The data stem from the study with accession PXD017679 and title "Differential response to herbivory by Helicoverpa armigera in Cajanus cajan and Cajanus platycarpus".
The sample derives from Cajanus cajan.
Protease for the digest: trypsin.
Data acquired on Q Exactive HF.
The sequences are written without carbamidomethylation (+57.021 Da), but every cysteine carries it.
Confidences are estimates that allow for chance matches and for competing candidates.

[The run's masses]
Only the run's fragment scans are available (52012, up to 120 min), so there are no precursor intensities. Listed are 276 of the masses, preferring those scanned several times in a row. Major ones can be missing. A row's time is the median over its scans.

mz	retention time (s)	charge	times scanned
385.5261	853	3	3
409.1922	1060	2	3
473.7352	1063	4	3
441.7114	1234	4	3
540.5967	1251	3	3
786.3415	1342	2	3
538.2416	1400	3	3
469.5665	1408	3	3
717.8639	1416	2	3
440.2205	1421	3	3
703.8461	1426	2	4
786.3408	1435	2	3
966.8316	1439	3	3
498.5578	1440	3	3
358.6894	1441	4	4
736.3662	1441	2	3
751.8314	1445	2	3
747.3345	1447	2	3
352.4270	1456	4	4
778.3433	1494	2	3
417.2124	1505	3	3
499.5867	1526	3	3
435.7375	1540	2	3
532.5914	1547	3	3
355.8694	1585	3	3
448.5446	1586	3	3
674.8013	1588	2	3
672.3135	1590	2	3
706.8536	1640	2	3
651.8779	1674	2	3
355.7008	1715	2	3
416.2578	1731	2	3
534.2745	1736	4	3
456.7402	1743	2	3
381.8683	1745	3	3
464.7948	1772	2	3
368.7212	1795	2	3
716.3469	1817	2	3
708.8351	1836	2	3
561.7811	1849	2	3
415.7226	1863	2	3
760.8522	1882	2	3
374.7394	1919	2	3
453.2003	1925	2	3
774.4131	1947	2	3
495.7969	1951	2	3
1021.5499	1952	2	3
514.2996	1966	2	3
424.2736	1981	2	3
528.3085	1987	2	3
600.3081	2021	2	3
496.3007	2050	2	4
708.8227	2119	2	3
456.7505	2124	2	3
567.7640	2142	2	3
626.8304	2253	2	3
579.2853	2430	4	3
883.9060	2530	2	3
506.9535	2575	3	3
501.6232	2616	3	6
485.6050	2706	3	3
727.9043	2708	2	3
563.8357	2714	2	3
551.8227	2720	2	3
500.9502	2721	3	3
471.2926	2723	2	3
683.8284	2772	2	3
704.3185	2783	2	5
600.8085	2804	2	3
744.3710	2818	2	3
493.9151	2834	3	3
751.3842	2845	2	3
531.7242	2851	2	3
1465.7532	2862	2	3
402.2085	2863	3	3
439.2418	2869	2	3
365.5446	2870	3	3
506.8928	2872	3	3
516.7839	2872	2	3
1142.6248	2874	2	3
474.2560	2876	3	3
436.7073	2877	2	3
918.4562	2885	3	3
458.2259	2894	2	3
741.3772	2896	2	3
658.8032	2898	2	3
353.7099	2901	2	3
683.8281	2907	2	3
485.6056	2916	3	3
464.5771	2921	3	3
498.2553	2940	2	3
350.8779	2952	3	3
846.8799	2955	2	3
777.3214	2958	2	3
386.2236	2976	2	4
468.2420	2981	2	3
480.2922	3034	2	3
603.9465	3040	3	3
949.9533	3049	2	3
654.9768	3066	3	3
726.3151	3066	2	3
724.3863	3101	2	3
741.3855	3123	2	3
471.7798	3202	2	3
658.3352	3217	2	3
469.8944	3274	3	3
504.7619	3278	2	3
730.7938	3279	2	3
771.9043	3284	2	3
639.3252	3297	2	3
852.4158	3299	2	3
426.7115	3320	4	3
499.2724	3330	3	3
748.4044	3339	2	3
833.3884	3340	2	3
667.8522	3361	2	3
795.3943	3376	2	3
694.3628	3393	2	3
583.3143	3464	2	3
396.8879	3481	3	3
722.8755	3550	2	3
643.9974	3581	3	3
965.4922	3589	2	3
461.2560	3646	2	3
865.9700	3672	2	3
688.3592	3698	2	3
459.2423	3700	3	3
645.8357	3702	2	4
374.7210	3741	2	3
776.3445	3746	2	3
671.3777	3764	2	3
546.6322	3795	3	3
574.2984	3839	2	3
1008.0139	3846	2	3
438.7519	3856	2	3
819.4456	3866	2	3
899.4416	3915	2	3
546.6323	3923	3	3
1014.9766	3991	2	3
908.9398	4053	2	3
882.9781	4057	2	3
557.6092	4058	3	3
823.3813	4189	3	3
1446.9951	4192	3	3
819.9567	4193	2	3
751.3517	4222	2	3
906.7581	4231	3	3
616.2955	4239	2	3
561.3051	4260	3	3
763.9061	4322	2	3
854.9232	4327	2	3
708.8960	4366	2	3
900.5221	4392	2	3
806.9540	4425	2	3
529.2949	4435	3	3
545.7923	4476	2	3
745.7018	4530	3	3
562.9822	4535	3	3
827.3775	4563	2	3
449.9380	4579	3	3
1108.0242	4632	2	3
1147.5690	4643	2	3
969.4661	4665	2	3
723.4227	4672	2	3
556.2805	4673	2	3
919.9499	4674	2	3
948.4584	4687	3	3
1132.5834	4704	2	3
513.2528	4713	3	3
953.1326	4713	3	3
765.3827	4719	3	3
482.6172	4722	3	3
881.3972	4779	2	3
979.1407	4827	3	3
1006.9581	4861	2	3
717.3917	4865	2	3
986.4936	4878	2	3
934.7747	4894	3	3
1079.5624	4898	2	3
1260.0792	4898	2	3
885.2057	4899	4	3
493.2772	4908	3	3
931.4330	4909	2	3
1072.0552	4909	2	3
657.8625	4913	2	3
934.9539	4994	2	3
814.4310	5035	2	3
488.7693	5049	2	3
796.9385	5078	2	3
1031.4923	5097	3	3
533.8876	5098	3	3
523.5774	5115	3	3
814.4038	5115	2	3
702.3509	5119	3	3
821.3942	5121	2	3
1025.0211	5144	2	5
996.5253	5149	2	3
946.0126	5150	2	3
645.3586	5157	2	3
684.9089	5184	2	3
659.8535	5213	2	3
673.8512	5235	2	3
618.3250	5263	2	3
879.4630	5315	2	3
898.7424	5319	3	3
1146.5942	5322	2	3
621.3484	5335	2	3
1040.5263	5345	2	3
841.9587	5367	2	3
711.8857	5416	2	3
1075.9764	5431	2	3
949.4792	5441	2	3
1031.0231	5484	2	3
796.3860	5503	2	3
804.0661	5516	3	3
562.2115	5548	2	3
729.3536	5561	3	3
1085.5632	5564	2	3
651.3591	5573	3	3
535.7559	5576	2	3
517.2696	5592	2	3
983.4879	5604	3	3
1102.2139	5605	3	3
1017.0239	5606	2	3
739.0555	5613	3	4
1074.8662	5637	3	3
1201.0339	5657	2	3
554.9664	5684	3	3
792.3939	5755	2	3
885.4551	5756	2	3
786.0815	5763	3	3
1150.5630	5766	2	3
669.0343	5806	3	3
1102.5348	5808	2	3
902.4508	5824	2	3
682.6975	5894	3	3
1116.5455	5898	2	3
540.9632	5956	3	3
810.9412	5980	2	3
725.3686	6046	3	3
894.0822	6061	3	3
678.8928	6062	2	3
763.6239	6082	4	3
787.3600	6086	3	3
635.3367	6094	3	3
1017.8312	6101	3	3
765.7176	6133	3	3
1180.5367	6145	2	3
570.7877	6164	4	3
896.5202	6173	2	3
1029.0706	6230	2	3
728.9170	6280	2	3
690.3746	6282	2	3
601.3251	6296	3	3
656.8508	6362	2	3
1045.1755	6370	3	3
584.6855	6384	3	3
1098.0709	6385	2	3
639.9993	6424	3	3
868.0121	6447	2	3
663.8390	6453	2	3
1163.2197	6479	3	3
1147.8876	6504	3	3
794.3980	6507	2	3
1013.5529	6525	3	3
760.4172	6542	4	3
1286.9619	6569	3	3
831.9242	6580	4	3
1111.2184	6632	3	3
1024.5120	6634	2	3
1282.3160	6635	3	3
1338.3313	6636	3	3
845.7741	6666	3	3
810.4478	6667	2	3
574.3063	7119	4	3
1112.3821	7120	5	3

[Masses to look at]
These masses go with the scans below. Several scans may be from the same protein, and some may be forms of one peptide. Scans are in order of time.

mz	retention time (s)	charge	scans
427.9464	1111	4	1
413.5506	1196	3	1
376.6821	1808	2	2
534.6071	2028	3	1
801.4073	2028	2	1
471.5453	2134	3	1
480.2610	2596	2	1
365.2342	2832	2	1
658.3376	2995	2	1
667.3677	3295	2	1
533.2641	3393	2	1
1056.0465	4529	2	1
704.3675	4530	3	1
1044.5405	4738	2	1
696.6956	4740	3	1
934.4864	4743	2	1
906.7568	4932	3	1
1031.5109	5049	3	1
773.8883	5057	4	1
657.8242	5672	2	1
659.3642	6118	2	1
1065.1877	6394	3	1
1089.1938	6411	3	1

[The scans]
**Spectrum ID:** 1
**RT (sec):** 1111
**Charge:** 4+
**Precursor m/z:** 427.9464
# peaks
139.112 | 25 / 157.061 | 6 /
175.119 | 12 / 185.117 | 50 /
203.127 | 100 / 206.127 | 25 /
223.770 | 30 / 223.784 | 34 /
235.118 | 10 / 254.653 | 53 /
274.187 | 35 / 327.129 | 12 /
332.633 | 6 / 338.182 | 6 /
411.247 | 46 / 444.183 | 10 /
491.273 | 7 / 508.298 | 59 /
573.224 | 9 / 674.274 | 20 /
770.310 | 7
Assigned peaks:
175.119: y1 +R
274.187: y2 +V
411.247: y3 +H
206.127: y3²⁺
508.298: y4 +P
254.653: y4²⁺
491.273: y4-NH3
235.118: PH internal
327.129: DPN internal
444.183: DRGD internal
Potential peptides: {"SNTEDRGDPNDPHVR": "probable"}
Source protein: Carbon catabolite repressor protein 4 isogeny 4 (KK1_032293, A0A151RUA6)

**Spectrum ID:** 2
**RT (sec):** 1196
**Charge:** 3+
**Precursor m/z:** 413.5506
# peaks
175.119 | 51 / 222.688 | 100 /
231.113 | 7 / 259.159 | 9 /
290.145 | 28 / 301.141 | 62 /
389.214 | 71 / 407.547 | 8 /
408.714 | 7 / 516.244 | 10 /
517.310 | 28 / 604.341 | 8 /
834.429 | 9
Assigned peaks:
175.119: y1 +R
290.145: y2 +D
389.214: y3 +V
517.310: y4 +K
259.159: y4²⁺
604.341: y5 +S
834.429: y7 +ET
408.714: y7-H2O²⁺
516.244: b4-H2O
407.547: p-H2O³⁺
Potential peptides: {"EFKETSKVDR": "secure"}
Source protein: a variant or close relative of inositol-3-phosphate synthase (KK1_020012, A0A151U8Z6)

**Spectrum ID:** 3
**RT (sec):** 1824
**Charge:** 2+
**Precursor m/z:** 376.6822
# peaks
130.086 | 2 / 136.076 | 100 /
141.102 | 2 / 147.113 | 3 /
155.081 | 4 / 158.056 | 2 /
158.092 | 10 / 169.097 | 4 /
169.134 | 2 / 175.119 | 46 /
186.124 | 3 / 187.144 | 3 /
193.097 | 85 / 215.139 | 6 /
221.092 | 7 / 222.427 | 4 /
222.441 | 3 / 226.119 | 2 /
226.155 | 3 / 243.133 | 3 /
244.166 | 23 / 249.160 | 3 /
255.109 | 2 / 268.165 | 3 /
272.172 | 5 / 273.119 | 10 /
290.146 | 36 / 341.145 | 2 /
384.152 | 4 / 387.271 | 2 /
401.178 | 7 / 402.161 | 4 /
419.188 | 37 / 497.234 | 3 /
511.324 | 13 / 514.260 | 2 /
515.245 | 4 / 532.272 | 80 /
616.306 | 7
Assigned peaks: -
Potential peptides: unknown

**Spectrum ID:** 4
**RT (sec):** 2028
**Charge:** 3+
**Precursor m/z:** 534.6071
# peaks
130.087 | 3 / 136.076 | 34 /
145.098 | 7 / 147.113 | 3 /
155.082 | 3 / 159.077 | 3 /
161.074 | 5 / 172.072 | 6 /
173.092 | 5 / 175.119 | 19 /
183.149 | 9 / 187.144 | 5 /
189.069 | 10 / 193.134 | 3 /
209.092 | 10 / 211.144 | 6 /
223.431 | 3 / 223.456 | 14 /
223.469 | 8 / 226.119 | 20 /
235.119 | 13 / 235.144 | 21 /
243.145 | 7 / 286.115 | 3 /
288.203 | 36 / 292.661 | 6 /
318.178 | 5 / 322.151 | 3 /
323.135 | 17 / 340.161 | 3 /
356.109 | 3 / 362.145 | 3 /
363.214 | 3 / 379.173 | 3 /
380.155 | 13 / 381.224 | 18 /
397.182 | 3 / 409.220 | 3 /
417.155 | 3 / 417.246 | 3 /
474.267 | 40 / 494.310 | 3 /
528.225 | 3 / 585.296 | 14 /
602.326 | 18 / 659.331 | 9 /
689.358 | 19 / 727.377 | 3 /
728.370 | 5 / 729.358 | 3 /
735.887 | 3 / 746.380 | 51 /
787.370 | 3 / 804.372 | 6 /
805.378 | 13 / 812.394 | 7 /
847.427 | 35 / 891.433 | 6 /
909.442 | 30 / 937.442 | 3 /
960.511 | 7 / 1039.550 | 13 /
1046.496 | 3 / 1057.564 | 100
Assigned peaks:
175.119: y1 +R
288.203: y2 +I
417.246: y3 +E
474.267: y4 +G
602.326: y5 +Q
689.358: y6 +S
746.380: y7 +G
847.427: y8 +T
960.511: y9 +L
1057.564: y10 +P
735.887: y14²⁺
189.069: b2 +MG
417.155: b4 +NN
585.296: y5-NH3
292.661: y5-H2O²⁺
728.370: y7-H2O
729.358: y7-NH3
1039.550: y10-H2O
727.377: y14-NH3²⁺
528.225: b5-NH3
161.074: a2
159.077: TG internal
172.072: GN internal
183.149: PL-CO internal
211.144: PL internal
243.145: NK internal
286.115: GNN internal
Potential peptides: {"MGNNKPLTGSQGEIR": "secure"}
Source protein: peroxidase (KK1_020390, A0A151UA30)
Another precursor seems to contribute: ATLGLTHPSNTEPHK/3 at m/z 534.95, with y1 147.113, b2 173.092, y3 381.224, y7 812.394, y8 909.442, y9 1046.496

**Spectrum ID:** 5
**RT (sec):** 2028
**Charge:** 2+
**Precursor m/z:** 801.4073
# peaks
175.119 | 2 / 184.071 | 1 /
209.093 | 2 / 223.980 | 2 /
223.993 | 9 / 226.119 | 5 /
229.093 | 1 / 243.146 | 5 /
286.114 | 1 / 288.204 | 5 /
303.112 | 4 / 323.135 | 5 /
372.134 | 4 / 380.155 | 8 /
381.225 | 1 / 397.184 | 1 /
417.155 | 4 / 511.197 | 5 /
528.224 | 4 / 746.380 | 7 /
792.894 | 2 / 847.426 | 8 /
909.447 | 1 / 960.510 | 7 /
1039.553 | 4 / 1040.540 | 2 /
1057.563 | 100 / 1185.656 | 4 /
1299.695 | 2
The same neutral mass as scan 4, in a different charge state and at about the same time. Shared peaks include scan 4's b4, y1, y2, y7, y8, y9 and y10.
Assigned peaks:
175.119: y1 +R
288.204: y2 +I
746.380: y7
847.426: y8 +T
960.510: y9 +L
1057.563: y10 +P
1185.656: y11 +K
1299.695: y12 +N
303.112: b3 +MGN
417.155: b4 +N
1039.553: y10-H2O
1040.540: y10-NH3
528.224: b5-NH3
792.894: p-NH3²⁺
229.093: NN internal
243.146: NK internal
286.114: GNN internal
Potential peptides: {"MGNNKPLTGSQGEIR": "secure"}
Source protein: peroxidase (KK1_020390, A0A151UA30)

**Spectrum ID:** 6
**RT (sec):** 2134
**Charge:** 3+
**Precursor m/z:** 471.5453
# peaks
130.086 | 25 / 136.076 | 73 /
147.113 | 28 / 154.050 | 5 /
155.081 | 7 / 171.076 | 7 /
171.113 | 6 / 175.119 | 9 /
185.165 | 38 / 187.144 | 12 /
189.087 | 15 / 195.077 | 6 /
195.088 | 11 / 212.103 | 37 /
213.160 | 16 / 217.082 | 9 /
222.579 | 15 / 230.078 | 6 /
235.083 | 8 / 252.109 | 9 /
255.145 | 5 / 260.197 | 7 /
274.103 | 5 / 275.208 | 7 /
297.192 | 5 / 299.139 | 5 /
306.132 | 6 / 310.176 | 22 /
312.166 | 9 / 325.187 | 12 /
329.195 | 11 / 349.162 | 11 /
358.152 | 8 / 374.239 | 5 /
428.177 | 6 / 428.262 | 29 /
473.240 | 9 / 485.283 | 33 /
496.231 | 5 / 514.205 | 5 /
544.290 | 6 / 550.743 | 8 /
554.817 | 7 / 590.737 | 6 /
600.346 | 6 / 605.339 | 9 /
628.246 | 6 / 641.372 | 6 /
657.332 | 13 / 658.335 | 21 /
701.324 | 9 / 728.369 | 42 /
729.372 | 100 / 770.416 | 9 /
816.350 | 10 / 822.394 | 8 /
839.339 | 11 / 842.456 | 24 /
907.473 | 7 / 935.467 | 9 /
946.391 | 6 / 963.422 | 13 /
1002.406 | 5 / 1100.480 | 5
Assigned peaks:
147.113: y1 +K
310.176: y2 +Y
473.240: y3 +Y
701.324: y5 +NN
816.350: y6 +D
963.422: y7 +F
1100.480: y8 +H
550.743: y8²⁺
299.139: b5²⁺
130.086: y1-NH3
946.391: y7-NH3
171.113: a2
349.162: PNH internal
496.231: PNHF internal
514.205: NHFD internal
136.076: immonium Y
Potential peptides: {"TPNHFDNNYYK": "secure"}
Source protein: peroxidase (KK1_020390, A0A151UA30)
Another precursor seems to contribute: VLANDVGPR/2 at m/z 470.76, with y1 175.119, b2 213.160, y3 329.195, y4 428.262, y6 657.332, y7 728.369

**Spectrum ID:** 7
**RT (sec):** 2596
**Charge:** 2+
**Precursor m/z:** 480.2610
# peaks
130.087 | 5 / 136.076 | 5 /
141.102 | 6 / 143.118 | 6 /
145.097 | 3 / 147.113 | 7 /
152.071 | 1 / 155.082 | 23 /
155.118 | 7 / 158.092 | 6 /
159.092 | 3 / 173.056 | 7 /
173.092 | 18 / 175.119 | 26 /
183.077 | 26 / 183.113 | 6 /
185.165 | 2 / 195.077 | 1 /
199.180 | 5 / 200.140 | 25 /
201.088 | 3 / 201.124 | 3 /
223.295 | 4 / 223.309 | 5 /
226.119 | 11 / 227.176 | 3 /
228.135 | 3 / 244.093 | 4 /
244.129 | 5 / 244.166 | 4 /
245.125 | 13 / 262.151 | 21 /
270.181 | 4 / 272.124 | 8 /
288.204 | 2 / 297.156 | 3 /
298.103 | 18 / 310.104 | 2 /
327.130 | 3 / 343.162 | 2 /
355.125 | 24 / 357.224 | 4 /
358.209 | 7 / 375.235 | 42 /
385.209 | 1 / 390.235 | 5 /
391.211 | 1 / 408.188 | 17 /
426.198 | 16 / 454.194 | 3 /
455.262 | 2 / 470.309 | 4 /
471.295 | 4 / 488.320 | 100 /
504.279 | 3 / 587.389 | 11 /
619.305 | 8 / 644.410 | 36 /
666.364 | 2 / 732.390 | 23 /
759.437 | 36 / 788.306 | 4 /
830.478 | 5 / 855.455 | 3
Assigned peaks:
175.119: y1 +R
288.204: y2 +L
375.235: y3 +S
488.320: y4 +I
830.478: y7 +NVE
244.093: b2 +EN
343.162: b3 +V
158.092: y1-NH3
357.224: y3-H2O
358.209: y3-NH3
470.309: y4-H2O
471.295: y4-NH3
454.194: b4-H2O
Potential peptides: {"ENVEISLR": "secure"}
Source protein: C2 NT-type domain-containing protein (KK1_007500, A0A151U6B1)

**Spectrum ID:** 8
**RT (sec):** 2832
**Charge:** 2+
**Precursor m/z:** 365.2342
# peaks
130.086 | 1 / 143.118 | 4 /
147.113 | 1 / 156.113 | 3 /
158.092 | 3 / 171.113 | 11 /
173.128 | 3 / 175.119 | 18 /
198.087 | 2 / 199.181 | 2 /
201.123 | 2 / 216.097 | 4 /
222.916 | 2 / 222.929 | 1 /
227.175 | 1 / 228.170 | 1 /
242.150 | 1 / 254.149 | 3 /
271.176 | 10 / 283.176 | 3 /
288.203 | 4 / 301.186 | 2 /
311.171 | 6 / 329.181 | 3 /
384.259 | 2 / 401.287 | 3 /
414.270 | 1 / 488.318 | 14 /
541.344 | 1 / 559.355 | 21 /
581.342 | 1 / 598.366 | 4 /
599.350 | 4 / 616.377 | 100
Assigned peaks:
175.119: y1 +R
288.203: y2 +L
401.287: y3 +I
488.318: y4 +S
559.355: y5 +A
616.377: y6 +G
171.113: b2 +LG
242.150: b3 +A
329.181: b4 +S
158.092: y1-NH3
271.176: y2-NH3
384.259: y3-NH3
541.344: y5-H2O
598.366: y6-H2O
599.350: y6-NH3
311.171: b4-H2O
143.118: a2
301.186: a4
173.128: SI-CO internal
198.087: GAS-H2O internal
199.181: IL-CO internal
201.123: SI internal
216.097: GAS internal
227.175: IL internal
Potential peptides: {"LGASILR": "probable"}
Source protein: peroxidase (KK1_020390, A0A151UA30)

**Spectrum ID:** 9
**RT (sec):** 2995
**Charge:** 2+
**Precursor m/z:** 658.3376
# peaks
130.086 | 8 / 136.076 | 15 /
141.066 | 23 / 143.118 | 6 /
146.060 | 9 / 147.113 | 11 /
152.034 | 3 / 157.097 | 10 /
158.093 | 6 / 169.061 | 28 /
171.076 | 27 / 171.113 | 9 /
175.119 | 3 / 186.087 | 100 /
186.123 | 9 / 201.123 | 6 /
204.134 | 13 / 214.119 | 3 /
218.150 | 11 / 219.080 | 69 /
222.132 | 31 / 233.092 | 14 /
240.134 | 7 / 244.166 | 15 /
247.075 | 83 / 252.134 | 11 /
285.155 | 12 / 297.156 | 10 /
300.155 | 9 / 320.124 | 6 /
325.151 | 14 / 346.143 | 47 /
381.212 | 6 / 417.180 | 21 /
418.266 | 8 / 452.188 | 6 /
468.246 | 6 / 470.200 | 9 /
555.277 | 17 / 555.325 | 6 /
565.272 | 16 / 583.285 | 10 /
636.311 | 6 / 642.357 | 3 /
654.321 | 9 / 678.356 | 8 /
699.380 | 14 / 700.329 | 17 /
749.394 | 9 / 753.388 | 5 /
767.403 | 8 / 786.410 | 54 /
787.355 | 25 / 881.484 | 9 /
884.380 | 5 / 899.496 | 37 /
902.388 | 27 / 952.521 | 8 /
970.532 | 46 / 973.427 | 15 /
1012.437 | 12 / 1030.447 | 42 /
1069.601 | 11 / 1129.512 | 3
Assigned peaks:
147.113: y1 +K
204.134: y2 +G
418.266: y4 +TI
555.325: y5 +H
642.357: y6 +S
699.380: y7 +G
786.410: y8 +S
899.496: y9 +L
970.532: y10 +A
1069.601: y11 +V
247.075: b2 +DM
346.143: b3 +V
417.180: b4 +A
130.086: y1-NH3
186.123: y2-H2O
881.484: y9-H2O
952.521: y10-H2O
219.080: a2
143.118: VA-CO internal
171.113: VA internal
201.123: LS internal
Potential peptides: {"DMVALSGSHTIGK": "secure"}
Source protein: peroxidase (KK1_020390, A0A151UA30)

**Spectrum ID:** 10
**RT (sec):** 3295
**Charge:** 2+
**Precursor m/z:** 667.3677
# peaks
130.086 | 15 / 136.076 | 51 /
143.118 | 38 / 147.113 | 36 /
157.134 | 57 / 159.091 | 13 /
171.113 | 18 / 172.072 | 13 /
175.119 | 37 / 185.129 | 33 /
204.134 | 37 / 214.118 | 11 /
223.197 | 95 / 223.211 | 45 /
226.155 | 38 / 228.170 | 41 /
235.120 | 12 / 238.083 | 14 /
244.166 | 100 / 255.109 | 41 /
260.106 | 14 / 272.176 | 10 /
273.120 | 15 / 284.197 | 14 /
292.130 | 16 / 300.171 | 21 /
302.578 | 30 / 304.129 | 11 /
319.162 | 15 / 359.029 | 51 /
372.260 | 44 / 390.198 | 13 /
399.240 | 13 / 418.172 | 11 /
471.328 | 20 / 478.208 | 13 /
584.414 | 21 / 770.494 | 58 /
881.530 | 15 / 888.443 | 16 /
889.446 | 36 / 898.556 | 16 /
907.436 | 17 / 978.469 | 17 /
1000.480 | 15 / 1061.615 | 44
Assigned peaks:
147.113: y1 +K
244.166: y2 +P
372.260: y3 +K
471.328: y4 +V
584.414: y5 +I
770.494: y6 +W
898.556: y7 +Q
1061.615: y8 +Y
172.072: b2 +NG
273.120: b3 +T
130.086: y1-NH3
226.155: y2-H2O
284.197: y5-NH3²⁺
881.530: y7-NH3
255.109: b3-H2O
418.172: b4-H2O
228.170: VK internal
272.176: WI-CO internal
292.130: YQ internal
300.171: WI internal
399.240: WIV internal
478.208: YQW internal
136.076: immonium Y
159.091: immonium W
Potential peptides: {"NGTYQWIVKPK": "secure"}
Source protein: inositol-3-phosphate synthase (KK1_020012, A0A151U8Z6)

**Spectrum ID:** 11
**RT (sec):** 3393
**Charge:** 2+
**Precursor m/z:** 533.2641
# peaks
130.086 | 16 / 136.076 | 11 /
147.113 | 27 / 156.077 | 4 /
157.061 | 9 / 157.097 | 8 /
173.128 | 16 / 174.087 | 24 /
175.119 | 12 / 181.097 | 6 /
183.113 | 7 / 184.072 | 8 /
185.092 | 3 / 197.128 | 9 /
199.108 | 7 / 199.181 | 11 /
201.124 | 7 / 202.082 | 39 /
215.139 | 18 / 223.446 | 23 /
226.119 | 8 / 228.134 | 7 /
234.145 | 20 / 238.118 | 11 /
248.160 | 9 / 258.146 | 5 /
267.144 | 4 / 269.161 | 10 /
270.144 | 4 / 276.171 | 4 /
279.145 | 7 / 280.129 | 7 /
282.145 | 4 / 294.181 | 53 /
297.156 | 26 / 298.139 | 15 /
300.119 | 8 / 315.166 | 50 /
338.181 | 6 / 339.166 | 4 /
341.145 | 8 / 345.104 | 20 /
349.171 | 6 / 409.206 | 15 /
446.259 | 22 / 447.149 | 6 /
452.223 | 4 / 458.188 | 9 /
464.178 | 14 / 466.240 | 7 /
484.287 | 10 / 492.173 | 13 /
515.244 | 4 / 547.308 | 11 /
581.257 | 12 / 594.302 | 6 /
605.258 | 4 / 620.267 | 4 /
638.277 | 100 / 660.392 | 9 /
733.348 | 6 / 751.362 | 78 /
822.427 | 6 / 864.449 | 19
Assigned peaks:
147.113: y1 +K
294.181: y2 +F
409.206: y3 +D
581.257: y5 +GD
638.277: y6 +G
751.362: y7 +I
864.449: y8 +L
202.082: b2 +NS
315.166: b3 +L
130.086: y1-NH3
276.171: y2-H2O
620.267: y6-H2O
733.348: y7-H2O
184.072: b2-H2O
297.156: b3-H2O
298.139: b3-NH3
174.087: a2
173.128: SL-CO internal
183.113: SL-H2O internal
201.124: SL internal
228.134: IGG internal
345.104: GGDD internal
Potential peptides: {"NSLIGGDDFK": "secure"}
Source protein: inositol-3-phosphate synthase (KK1_020012, A0A151U8Z6)

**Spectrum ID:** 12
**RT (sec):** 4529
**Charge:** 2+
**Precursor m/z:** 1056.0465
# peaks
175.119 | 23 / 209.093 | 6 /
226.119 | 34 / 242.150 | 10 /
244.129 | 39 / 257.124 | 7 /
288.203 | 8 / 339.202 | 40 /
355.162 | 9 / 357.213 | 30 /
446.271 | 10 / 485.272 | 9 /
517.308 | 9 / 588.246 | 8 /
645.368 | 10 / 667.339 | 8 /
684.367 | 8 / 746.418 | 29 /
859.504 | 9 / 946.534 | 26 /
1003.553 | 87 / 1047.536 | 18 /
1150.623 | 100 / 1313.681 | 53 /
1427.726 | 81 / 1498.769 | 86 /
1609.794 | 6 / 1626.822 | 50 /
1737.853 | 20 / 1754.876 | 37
Assigned peaks:
175.119: y1 +R
288.203: y2 +I
446.271: y4 +SA
517.308: y5 +A
645.368: y6 +Q
746.418: y7 +T
859.504: y8 +L
946.534: y9 +S
1003.553: y10 +G
1150.623: y11 +F
1313.681: y12 +Y
1427.726: y13 +N
1498.769: y14 +A
1626.822: y15 +Q
1754.876: y16 +Q
244.129: b2 +DK
357.213: b3 +I
485.272: b4 +Q
684.367: b6 +QA
1609.794: y15-NH3
1737.853: y16-NH3
226.119: b2-H2O
339.202: b3-H2O
667.339: b6-NH3
1047.536: p-NH3²⁺
242.150: IQ internal
257.124: QQ internal
Potential peptides: {"DKIQQANYFGSLTQASAIR": "secure"}
Source protein: inositol-3-phosphate synthase (KK1_020012, A0A151U8Z6)

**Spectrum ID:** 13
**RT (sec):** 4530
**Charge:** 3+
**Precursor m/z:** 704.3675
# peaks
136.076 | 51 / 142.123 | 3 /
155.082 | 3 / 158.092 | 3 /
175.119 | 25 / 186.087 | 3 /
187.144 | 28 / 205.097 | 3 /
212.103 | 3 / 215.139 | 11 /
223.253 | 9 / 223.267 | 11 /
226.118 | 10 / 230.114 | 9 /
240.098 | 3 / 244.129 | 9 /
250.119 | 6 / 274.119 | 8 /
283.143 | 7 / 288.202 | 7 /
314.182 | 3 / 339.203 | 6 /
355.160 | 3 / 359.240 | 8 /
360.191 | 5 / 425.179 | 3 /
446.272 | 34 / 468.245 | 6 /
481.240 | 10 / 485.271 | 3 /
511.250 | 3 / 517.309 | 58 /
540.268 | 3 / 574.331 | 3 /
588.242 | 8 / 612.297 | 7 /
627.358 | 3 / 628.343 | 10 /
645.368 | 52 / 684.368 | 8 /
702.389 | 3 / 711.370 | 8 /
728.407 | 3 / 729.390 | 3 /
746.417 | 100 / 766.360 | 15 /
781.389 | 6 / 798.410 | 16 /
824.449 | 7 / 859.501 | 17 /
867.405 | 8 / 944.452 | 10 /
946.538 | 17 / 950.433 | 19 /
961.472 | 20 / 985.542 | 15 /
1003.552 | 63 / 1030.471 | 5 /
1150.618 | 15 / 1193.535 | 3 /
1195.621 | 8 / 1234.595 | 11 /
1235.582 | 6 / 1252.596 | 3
The same neutral mass as scan 12, in a different charge state and at about the same time. The peaks in common include scan 12's y4, y5, y6, y7, y8, y9, y10 and y11.
Assigned peaks:
175.119: y1 +R
288.202: y2 +I
359.240: y3 +A
446.272: y4 +S
517.309: y5 +A
645.368: y6 +Q
746.417: y7 +T
859.501: y8 +L
946.538: y9 +S
1003.552: y10 +G
1150.618: y11 +F
244.129: b2 +DK
485.271: b4 +IQ
684.368: b6 +QA
798.410: b7 +N
961.472: b8 +Y
481.240: b8²⁺
1252.596: b11 +FGS
158.092: y1-NH3
627.358: y6-H2O
628.343: y6-NH3
314.182: y6-H2O²⁺
728.407: y7-H2O
729.390: y7-NH3
985.542: y10-H2O
226.118: b2-H2O
339.203: b3-H2O
468.245: b4-NH3
781.389: b7-NH3
944.452: b8-NH3
1234.595: b11-H2O
186.087: AN internal
187.144: LT-CO internal
205.097: FG internal
212.103: TQ-H2O internal
215.139: LT internal
230.114: TQ internal
425.179: NYF internal
136.076: immonium Y
Potential peptides: {"DKIQQANYFGSLTQASAIR": "secure"}
Source protein: inositol-3-phosphate synthase (KK1_020012, A0A151U8Z6)

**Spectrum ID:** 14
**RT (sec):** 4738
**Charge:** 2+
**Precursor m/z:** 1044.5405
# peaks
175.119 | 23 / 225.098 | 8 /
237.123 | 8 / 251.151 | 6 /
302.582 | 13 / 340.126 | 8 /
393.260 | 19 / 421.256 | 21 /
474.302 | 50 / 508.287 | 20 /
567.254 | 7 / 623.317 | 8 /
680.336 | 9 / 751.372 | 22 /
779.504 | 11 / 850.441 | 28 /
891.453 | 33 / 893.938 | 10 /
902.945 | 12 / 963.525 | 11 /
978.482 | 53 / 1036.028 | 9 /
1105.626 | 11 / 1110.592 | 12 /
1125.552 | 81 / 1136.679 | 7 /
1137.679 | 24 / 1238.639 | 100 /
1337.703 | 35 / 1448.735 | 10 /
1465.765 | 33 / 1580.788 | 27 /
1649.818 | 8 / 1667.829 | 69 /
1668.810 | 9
Assigned peaks:
175.119: y1 +R
474.302: y4 +SLV
891.453: y9
978.482: y10 +S
1125.552: y11 +F
1238.639: y12 +L
1337.703: y13 +V
1465.765: y14 +Q
1580.788: y15 +D
1667.829: y16 +S
902.945: y17²⁺ +H
421.256: b4
508.287: b5 +S
623.317: b6 +D
751.372: b7 +Q
850.441: b8 +V
963.525: b9 +L
1110.592: b10 +F
1448.735: y14-NH3
1649.818: y16-H2O
893.938: y17-H2O²⁺
393.260: a4
1036.028: p-NH3²⁺
225.098: HS internal
251.151: LH internal
340.126: HSD internal
Potential peptides: {"GLLHSDQVLFSGGSTDSLVR": "secure"}
Source protein: peroxidase (KK1_020390, A0A151UA30)

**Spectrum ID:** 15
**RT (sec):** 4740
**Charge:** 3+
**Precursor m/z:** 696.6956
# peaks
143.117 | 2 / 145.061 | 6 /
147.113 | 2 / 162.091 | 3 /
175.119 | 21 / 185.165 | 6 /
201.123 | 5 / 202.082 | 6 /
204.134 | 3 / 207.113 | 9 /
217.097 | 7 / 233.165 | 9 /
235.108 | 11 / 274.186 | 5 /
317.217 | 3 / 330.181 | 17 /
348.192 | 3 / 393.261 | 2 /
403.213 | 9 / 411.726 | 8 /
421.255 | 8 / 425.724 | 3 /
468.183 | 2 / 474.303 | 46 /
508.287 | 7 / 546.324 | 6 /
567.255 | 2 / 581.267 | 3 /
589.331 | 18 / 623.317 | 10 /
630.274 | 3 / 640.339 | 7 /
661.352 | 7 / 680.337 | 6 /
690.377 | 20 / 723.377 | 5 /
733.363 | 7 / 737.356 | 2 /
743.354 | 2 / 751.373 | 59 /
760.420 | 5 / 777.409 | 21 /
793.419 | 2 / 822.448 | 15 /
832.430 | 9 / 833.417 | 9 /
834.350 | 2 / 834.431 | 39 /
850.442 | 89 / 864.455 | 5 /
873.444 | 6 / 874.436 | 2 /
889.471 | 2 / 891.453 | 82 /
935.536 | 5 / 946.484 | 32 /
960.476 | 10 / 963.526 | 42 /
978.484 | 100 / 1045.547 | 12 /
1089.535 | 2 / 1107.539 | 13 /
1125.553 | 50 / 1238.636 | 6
The same neutral mass as scan 14, at another charge and at about the same time. The peaks in common include that scan's b8, b9, y1, y4, y9, y10, y11 and y12.
Assigned peaks:
175.119: y1 +R
274.186: y2 +V
474.303: y4 +SL
589.331: y5 +D
690.377: y6 +T
777.409: y7 +S
834.431: y8 +G
891.453: y9 +G
978.484: y10 +S
1125.553: y11 +F
1238.636: y12 +L
421.255: b4
508.287: b5 +S
623.317: b6 +D
751.373: b7 +Q
850.442: b8 +V
425.724: b8²⁺
963.526: b9 +L
873.444: y9-H2O
960.476: y10-H2O
1107.539: y11-H2O
733.363: b7-H2O
832.430: b8-H2O
833.417: b8-NH3
143.117: a2
393.261: a4
723.377: a7
822.448: a8
935.536: a9
145.061: SG internal
201.123: SL internal
202.082: SGG internal
207.113: FS-CO internal
217.097: FS-H2O internal
235.108: FS internal
330.181: LFS-H2O internal
348.192: LFS internal
468.183: HSDQ internal
Potential peptides: {"GLLHSDQVLFSGGSTDSLVR": "secure"}
Source protein: peroxidase (KK1_020390, A0A151UA30)

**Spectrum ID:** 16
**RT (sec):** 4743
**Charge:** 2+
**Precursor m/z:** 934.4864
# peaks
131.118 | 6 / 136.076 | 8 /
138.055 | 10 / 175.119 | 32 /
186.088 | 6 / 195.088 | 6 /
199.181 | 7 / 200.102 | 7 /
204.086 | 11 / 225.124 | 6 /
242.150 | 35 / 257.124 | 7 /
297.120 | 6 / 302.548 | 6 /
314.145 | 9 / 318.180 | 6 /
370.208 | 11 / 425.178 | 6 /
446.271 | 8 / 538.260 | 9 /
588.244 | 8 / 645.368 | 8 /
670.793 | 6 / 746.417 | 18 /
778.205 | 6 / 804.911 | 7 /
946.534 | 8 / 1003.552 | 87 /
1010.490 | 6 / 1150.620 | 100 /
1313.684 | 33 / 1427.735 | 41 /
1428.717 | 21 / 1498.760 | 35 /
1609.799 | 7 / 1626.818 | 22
Against scan 12, the neutral mass is about 243.12 Da lighter. Shared peaks include scan 12's y7, y9, y10, y11, y12, y13, y14 and y15. Moved by the same mass: scan 12's b4 to 242.150 (b2 here).
Assigned peaks:
175.119: y1 +R
446.271: y4 +SAI
645.368: y6 +QA
746.417: y7 +T
946.534: y9 +SL
1003.552: y10 +G
1150.620: y11 +F
1313.684: y12 +Y
1427.735: y13 +N
1498.760: y14 +A
1626.818: y15 +Q
242.150: b2 +IQ
370.208: b3 +Q
1609.799: y15-NH3
804.911: y15-H2O²⁺
225.124: b2-NH3
538.260: b5-NH3
186.088: AN internal
200.102: QA internal
257.124: QQ internal
314.145: QAN internal
136.076: immonium Y
Potential peptides: {"IQQANYFGSLTQASAIR": "secure"}
Source protein: inositol-3-phosphate synthase (KK1_020012, A0A151U8Z6)

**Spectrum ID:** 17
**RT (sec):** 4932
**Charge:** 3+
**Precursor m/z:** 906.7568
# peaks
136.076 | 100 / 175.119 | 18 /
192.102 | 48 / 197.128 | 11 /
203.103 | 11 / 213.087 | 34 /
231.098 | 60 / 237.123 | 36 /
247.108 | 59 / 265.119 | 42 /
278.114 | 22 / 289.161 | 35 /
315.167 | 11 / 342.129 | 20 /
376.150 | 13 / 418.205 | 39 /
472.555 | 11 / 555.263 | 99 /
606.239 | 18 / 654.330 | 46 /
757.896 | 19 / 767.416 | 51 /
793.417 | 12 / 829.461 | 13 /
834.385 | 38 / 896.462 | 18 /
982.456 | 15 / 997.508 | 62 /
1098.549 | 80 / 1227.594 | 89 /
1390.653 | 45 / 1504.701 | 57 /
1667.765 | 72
Assigned peaks:
175.119: y1 +R
289.161: y2 +N
418.205: y3 +E
555.263: y4 +H
654.330: y5 +V
767.416: y6 +L
896.462: y7 +E
997.508: y8 +T
1098.549: y9 +T
1227.594: y10 +E
1390.653: y11 +Y
1504.701: y12 +N
1667.765: y13 +Y
834.385: y13²⁺
265.119: b2 +YT
982.456: y16-H2O²⁺
247.108: b2-H2O
376.150: b3-H2O
606.239: b5-H2O
237.123: a2
203.103: TT internal
213.087: TE-H2O internal
231.098: TE internal
278.114: YN internal
315.167: QSV internal
136.076: immonium Y
Potential peptides: {"YTETEIQSVYNYETTELVHENR": "secure"}
Source protein: inositol-3-phosphate synthase (KK1_020012, A0A151U8Z6)

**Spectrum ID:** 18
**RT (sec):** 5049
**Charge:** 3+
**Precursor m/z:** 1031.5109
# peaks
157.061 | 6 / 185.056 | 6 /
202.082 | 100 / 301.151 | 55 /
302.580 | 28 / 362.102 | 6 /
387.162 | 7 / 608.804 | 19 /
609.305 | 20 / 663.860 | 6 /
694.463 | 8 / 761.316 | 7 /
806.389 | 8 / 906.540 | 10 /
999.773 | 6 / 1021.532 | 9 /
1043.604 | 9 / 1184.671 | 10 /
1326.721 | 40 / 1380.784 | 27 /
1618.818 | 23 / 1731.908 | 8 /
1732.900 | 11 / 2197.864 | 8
Assigned peaks:
694.463: y6
906.540: y8 +PD
1043.604: y9 +H
1326.721: y12 +PGE
663.860: y12²⁺
1618.818: y14 +YE
1731.908: y15 +L
202.082: b2 +SN
301.151: b3 +V
761.316: b7
185.056: b2-NH3
362.102: DDM internal
387.162: NSNA internal
1732.900: y15 isotope
Potential peptides: {"SNVVDDMVNSNAILYEPGEHPDHVVVIK at M+2": "uncertain", "SNVVDDMVNSN[Deamidated]AILYEPGEHPDHVVVIK at M+1": "outside chance", "SNVVDDMVN[Deamidated]SNAILYEPGEHPDHVVVIK at M+1": "outside chance"}
Deamidation and a 13C precursor both add about 1 Da.
Source protein: inositol-3-phosphate synthase (KK1_020012, A0A151U8Z6)

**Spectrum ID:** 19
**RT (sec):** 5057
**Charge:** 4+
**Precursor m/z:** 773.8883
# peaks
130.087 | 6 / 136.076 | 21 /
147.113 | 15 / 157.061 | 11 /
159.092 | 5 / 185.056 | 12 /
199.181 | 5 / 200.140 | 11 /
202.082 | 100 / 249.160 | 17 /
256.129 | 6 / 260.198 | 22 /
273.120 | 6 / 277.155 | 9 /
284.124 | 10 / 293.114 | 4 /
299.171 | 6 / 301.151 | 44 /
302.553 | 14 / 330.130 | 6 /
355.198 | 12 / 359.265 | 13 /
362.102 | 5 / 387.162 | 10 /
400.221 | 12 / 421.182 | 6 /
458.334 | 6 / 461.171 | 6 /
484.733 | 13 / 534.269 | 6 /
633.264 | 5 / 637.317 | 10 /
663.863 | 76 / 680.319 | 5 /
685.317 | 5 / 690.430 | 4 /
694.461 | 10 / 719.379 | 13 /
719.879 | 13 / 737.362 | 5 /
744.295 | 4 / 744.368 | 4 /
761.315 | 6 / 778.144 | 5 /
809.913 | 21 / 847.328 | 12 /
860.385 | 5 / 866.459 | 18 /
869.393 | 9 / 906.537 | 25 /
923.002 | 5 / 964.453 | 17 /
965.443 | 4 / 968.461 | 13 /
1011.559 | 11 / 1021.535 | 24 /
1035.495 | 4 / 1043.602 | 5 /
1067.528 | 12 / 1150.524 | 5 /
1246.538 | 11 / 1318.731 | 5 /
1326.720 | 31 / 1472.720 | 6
Assigned peaks:
147.113: y1 +K
260.198: y2 +I
359.265: y3 +V
458.334: y4 +V
694.461: y6 +HV
906.537: y8 +PD
1043.602: y9 +H
1326.720: y12 +PGE
663.863: y12²⁺
809.913: y14²⁺ +YE
866.459: y15²⁺ +L
923.002: y16²⁺ +I
202.082: b2 +SN
301.151: b3 +V
400.221: b4 +V
761.315: b7 +DDM
860.385: b8 +V
1246.538: b12
1472.720: b14 +IL
130.087: y1-NH3
719.379: y13-H2O²⁺
719.879: y13-NH3²⁺
185.056: b2-NH3
284.124: b3-NH3
744.295: b7-NH3
249.160: LY-CO internal
273.120: SNA internal
277.155: LY internal
293.114: YE internal
299.171: NAI internal
330.130: VDD internal
362.102: DDM internal
387.162: NSNA internal
421.182: PGEH internal
461.171: VDDM internal
633.264: PGEHPD internal
136.076: immonium Y
Potential peptides: {"SNVVDDMVNSNAILYEPGEHPDHVVVIK at M+2": "secure"}
Source protein: inositol-3-phosphate synthase (KK1_020012, A0A151U8Z6)

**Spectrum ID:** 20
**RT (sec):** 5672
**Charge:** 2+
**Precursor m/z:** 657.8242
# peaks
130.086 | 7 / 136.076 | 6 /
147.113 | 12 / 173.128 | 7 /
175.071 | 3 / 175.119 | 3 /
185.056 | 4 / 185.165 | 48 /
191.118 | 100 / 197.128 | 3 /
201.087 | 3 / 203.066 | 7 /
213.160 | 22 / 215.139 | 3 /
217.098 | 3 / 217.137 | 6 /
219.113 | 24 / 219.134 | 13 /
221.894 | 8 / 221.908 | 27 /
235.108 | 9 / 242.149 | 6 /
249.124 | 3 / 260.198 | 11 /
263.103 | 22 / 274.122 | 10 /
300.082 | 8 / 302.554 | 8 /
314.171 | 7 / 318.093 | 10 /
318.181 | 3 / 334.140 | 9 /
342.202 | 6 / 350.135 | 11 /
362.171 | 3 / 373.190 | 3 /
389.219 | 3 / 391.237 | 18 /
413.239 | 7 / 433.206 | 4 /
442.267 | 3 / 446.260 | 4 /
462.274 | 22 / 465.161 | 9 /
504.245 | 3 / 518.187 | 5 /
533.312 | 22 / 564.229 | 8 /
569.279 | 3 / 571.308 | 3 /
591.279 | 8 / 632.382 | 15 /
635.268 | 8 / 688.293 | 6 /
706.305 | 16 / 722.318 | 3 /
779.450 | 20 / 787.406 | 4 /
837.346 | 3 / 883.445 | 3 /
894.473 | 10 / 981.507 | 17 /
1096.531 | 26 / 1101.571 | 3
Assigned peaks:
147.113: y1 +K
260.198: y2 +I
391.237: y3 +M
462.274: y4 +A
533.312: y5 +A
632.382: y6 +V
779.450: y7 +F
894.473: y8 +D
981.507: y9 +S
1096.531: y10 +D
219.113: b2 +AF
334.140: b3 +D
130.086: y1-NH3
518.187: b5-H2O
191.118: a2
175.071: DS-CO internal
185.056: DS-H2O internal
203.066: DS internal
235.108: FD-CO internal
242.149: VAA internal
263.103: FD internal
274.122: AAM internal
300.082: DSD-H2O internal
318.093: DSD internal
318.181: FVA internal
350.135: FDS internal
362.171: DFV internal
373.190: VAAM internal
389.219: FVAA internal
433.206: DFVA internal
465.161: FDSD internal
Potential peptides: {"AFDSDFVAAMIK": "secure"}
Source protein: peroxidase (KK1_020390, A0A151UA30)

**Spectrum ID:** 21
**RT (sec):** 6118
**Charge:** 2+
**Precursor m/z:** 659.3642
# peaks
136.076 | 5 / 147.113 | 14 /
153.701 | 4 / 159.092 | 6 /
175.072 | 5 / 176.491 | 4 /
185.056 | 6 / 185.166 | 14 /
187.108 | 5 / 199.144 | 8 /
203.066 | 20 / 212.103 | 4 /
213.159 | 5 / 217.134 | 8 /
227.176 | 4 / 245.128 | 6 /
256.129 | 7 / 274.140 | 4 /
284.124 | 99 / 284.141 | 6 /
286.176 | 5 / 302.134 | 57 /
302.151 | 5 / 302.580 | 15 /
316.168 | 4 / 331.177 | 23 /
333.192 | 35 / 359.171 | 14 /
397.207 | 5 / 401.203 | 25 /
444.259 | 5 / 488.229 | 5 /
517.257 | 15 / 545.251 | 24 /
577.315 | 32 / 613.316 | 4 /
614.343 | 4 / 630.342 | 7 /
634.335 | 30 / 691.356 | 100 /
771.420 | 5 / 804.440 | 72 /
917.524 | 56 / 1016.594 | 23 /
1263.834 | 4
Assigned peaks:
147.113: y1 +K
333.192: y2 +W
577.315: y4 +PF
634.335: y5 +G
691.356: y6 +G
804.440: y7 +L
917.524: y8 +L
1016.594: y9 +V
203.066: b2 +DS
302.134: b3 +V
401.203: b4 +V
316.168: y2-NH3
185.056: b2-H2O
284.124: b3-H2O
175.072: a2
274.140: a3
185.166: VL-CO internal
187.108: SV internal
199.144: VV internal
212.103: GGP internal
213.159: VL internal
217.134: PF-CO internal
227.176: LL internal
245.128: PF internal
286.176: SVV internal
302.151: GPF internal
359.171: GGPF internal
488.229: GPFW internal
159.092: immonium W
Potential peptides: {"DSVVLLGGPFWK": "secure"}
Source protein: peroxidase (KK1_020390, A0A151UA30)

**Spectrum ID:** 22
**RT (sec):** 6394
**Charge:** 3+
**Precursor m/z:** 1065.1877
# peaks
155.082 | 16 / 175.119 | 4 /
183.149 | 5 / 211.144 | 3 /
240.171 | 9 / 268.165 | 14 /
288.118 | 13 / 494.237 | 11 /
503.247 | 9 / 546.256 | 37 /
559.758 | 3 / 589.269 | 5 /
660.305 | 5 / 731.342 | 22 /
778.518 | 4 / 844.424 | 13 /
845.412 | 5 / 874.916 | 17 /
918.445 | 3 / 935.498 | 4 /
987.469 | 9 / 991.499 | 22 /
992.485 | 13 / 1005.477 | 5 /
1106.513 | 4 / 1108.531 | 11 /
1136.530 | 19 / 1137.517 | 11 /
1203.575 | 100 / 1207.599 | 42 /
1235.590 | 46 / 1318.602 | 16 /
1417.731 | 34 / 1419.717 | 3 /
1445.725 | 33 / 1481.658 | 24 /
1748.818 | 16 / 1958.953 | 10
Assigned peaks:
175.119: y1 +R
589.269: y5
660.305: y6 +A
731.342: y7 +A
844.424: y8 +I
991.499: y9 +F
1106.513: y10 +D
1203.575: y11 +P
1318.602: y12 +D
1481.658: y13 +Y
1748.818: y16 +PGI
874.916: y16²⁺
1958.953: y18 +PL
918.445: b7
1005.477: b8 +S
503.247: b8²⁺
1136.530: b9 +M
1235.590: b10 +V
1445.725: b12 +PL
987.469: b8-H2O
494.237: b8-H2O²⁺
559.758: b9-H2O²⁺
1108.531: a9
1207.599: a10
1417.731: a12
155.082: PG internal
183.149: PL-CO internal
211.144: PL internal
268.165: LPG internal
546.256: PGIYD internal
Potential peptides: {"QLRPYMESMVPLPGIYDPDFIAANQGDR": "secure"}
Source protein: a variant or close relative of inositol-3-phosphate synthase (KK1_020012, A0A151U8Z6)

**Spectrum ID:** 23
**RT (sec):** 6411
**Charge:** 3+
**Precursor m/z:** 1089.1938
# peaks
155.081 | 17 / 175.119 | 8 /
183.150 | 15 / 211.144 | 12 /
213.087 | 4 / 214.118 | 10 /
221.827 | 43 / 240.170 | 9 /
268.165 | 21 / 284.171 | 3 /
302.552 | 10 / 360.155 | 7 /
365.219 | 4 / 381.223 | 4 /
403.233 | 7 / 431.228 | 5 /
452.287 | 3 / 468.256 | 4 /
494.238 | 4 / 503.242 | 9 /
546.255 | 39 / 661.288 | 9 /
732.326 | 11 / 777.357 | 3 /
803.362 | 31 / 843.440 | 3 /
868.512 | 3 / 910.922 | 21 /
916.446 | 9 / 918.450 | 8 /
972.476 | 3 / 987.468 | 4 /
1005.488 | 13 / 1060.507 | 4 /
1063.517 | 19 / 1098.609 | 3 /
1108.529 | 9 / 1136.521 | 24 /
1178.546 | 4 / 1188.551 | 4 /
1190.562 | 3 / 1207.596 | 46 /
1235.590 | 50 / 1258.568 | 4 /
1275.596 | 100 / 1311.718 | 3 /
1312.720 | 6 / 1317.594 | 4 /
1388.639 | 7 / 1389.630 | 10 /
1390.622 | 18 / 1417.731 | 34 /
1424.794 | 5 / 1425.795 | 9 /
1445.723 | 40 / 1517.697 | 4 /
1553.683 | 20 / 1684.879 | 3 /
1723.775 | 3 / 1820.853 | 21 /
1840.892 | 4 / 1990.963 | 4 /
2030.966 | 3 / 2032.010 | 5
Assigned peaks:
175.119: y1 +R
661.288: y5
732.326: y6 +A
803.362: y7 +A
916.446: y8 +I
1063.517: y9 +F
1178.546: y10 +D
1275.596: y11 +P
1390.622: y12 +D
1553.683: y13 +Y
1723.775: y15 +GI
1820.853: y16 +P
910.922: y16²⁺
2030.966: y18 +PL
918.450: b7
1005.488: b8 +S
503.242: b8²⁺
1136.521: b9 +M
1235.590: b10 +V
1445.723: b12 +PL
1990.963: b17
1258.568: y11-NH3
381.223: b3-NH3
987.468: b8-H2O
494.238: b8-H2O²⁺
1108.529: a9
1207.596: a10
1417.731: a12
155.081: PG internal
183.150: PL-CO internal
211.144: PL internal
213.087: DP internal
268.165: LPG internal
360.155: PDF internal
365.219: PLPG internal
403.233: FIAA internal
431.228: PGIY internal
546.255: PGIYD internal
Potential peptides: {"QLRPYMESMVPLPGIYDPDFIAANQEDR": "secure"}
Source protein: inositol-3-phosphate synthase (KK1_020012, A0A151U8Z6)
Another precursor seems to contribute: VNITEKPLSTLDLPLLQAEESEFIDSPHK/3 at m/z 1088.57, with b2 214.118, y2 284.171, y4 468.256, y7 843.440, y8 972.476, y10 1188.551, b12 1311.718, y11 1317.594, y12 1388.639, b13 1424.794

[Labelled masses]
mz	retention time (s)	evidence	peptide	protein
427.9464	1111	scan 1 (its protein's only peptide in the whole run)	SNTEDRGDPNDPHVR	Carbon catabolite repressor protein 4 isogeny 4 (A0A151RUA6) (rests on one peptide)
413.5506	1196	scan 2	EFKETSKVDR	a variant or close relative of inositol-3-phosphate synthase (A0A151U8Z6)
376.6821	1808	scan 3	no label	-
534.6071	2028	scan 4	MGNNKPLTGSQGEIR	peroxidase (A0A151UA30)
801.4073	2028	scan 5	MGNNKPLTGSQGEIR	peroxidase (A0A151UA30)
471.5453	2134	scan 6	TPNHFDNNYYK	peroxidase (A0A151UA30)
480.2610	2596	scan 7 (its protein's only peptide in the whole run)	ENVEISLR	C2 NT-type domain-containing protein (A0A151U6B1) (rests on one peptide)
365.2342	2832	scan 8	LGASILR	peroxidase (A0A151UA30)
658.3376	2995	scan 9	DMVALSGSHTIGK	peroxidase (A0A151UA30)
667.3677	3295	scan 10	NGTYQWIVKPK	inositol-3-phosphate synthase (A0A151U8Z6)
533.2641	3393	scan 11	NSLIGGDDFK	inositol-3-phosphate synthase (A0A151U8Z6)
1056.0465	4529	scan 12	DKIQQANYFGSLTQASAIR	inositol-3-phosphate synthase (A0A151U8Z6)
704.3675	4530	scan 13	DKIQQANYFGSLTQASAIR	inositol-3-phosphate synthase (A0A151U8Z6)
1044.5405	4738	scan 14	GLLHSDQVLFSGGSTDSLVR	peroxidase (A0A151UA30)
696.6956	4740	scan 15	GLLHSDQVLFSGGSTDSLVR	peroxidase (A0A151UA30)
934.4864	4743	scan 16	IQQANYFGSLTQASAIR	inositol-3-phosphate synthase (A0A151U8Z6)
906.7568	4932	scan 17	YTETEIQSVYNYETTELVHENR	inositol-3-phosphate synthase (A0A151U8Z6)
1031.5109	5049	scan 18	SNVVDDMVNSNAILYEPGEHPDHVVVIK at M+2 (uncertain)	inositol-3-phosphate synthase (A0A151U8Z6)
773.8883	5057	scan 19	SNVVDDMVNSNAILYEPGEHPDHVVVIK at M+2	inositol-3-phosphate synthase (A0A151U8Z6)
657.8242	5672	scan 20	AFDSDFVAAMIK	peroxidase (A0A151UA30)
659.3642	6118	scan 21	DSVVLLGGPFWK	peroxidase (A0A151UA30)
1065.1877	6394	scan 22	QLRPYMESMVPLPGIYDPDFIAANQGDR	a variant or close relative of inositol-3-phosphate synthase (A0A151U8Z6)
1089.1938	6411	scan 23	QLRPYMESMVPLPGIYDPDFIAANQEDR	inositol-3-phosphate synthase (A0A151U8Z6)

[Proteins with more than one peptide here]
- Scans 2, 10, 11, 12, 13, 16, 17, 18, 19, 22 and 23: 9 peptides of inositol-3-phosphate synthase (KK1_020012, A0A151U8Z6) or of its close relatives.
- Scans 4, 5, 6, 8, 9, 14, 15, 20 and 21: 7 peptides of peroxidase (KK1_020390, A0A151UA30). These scans cover residues 216-222, 291-302, 346-358, 404-414, 421-440 and 448-474 of its 481 residues.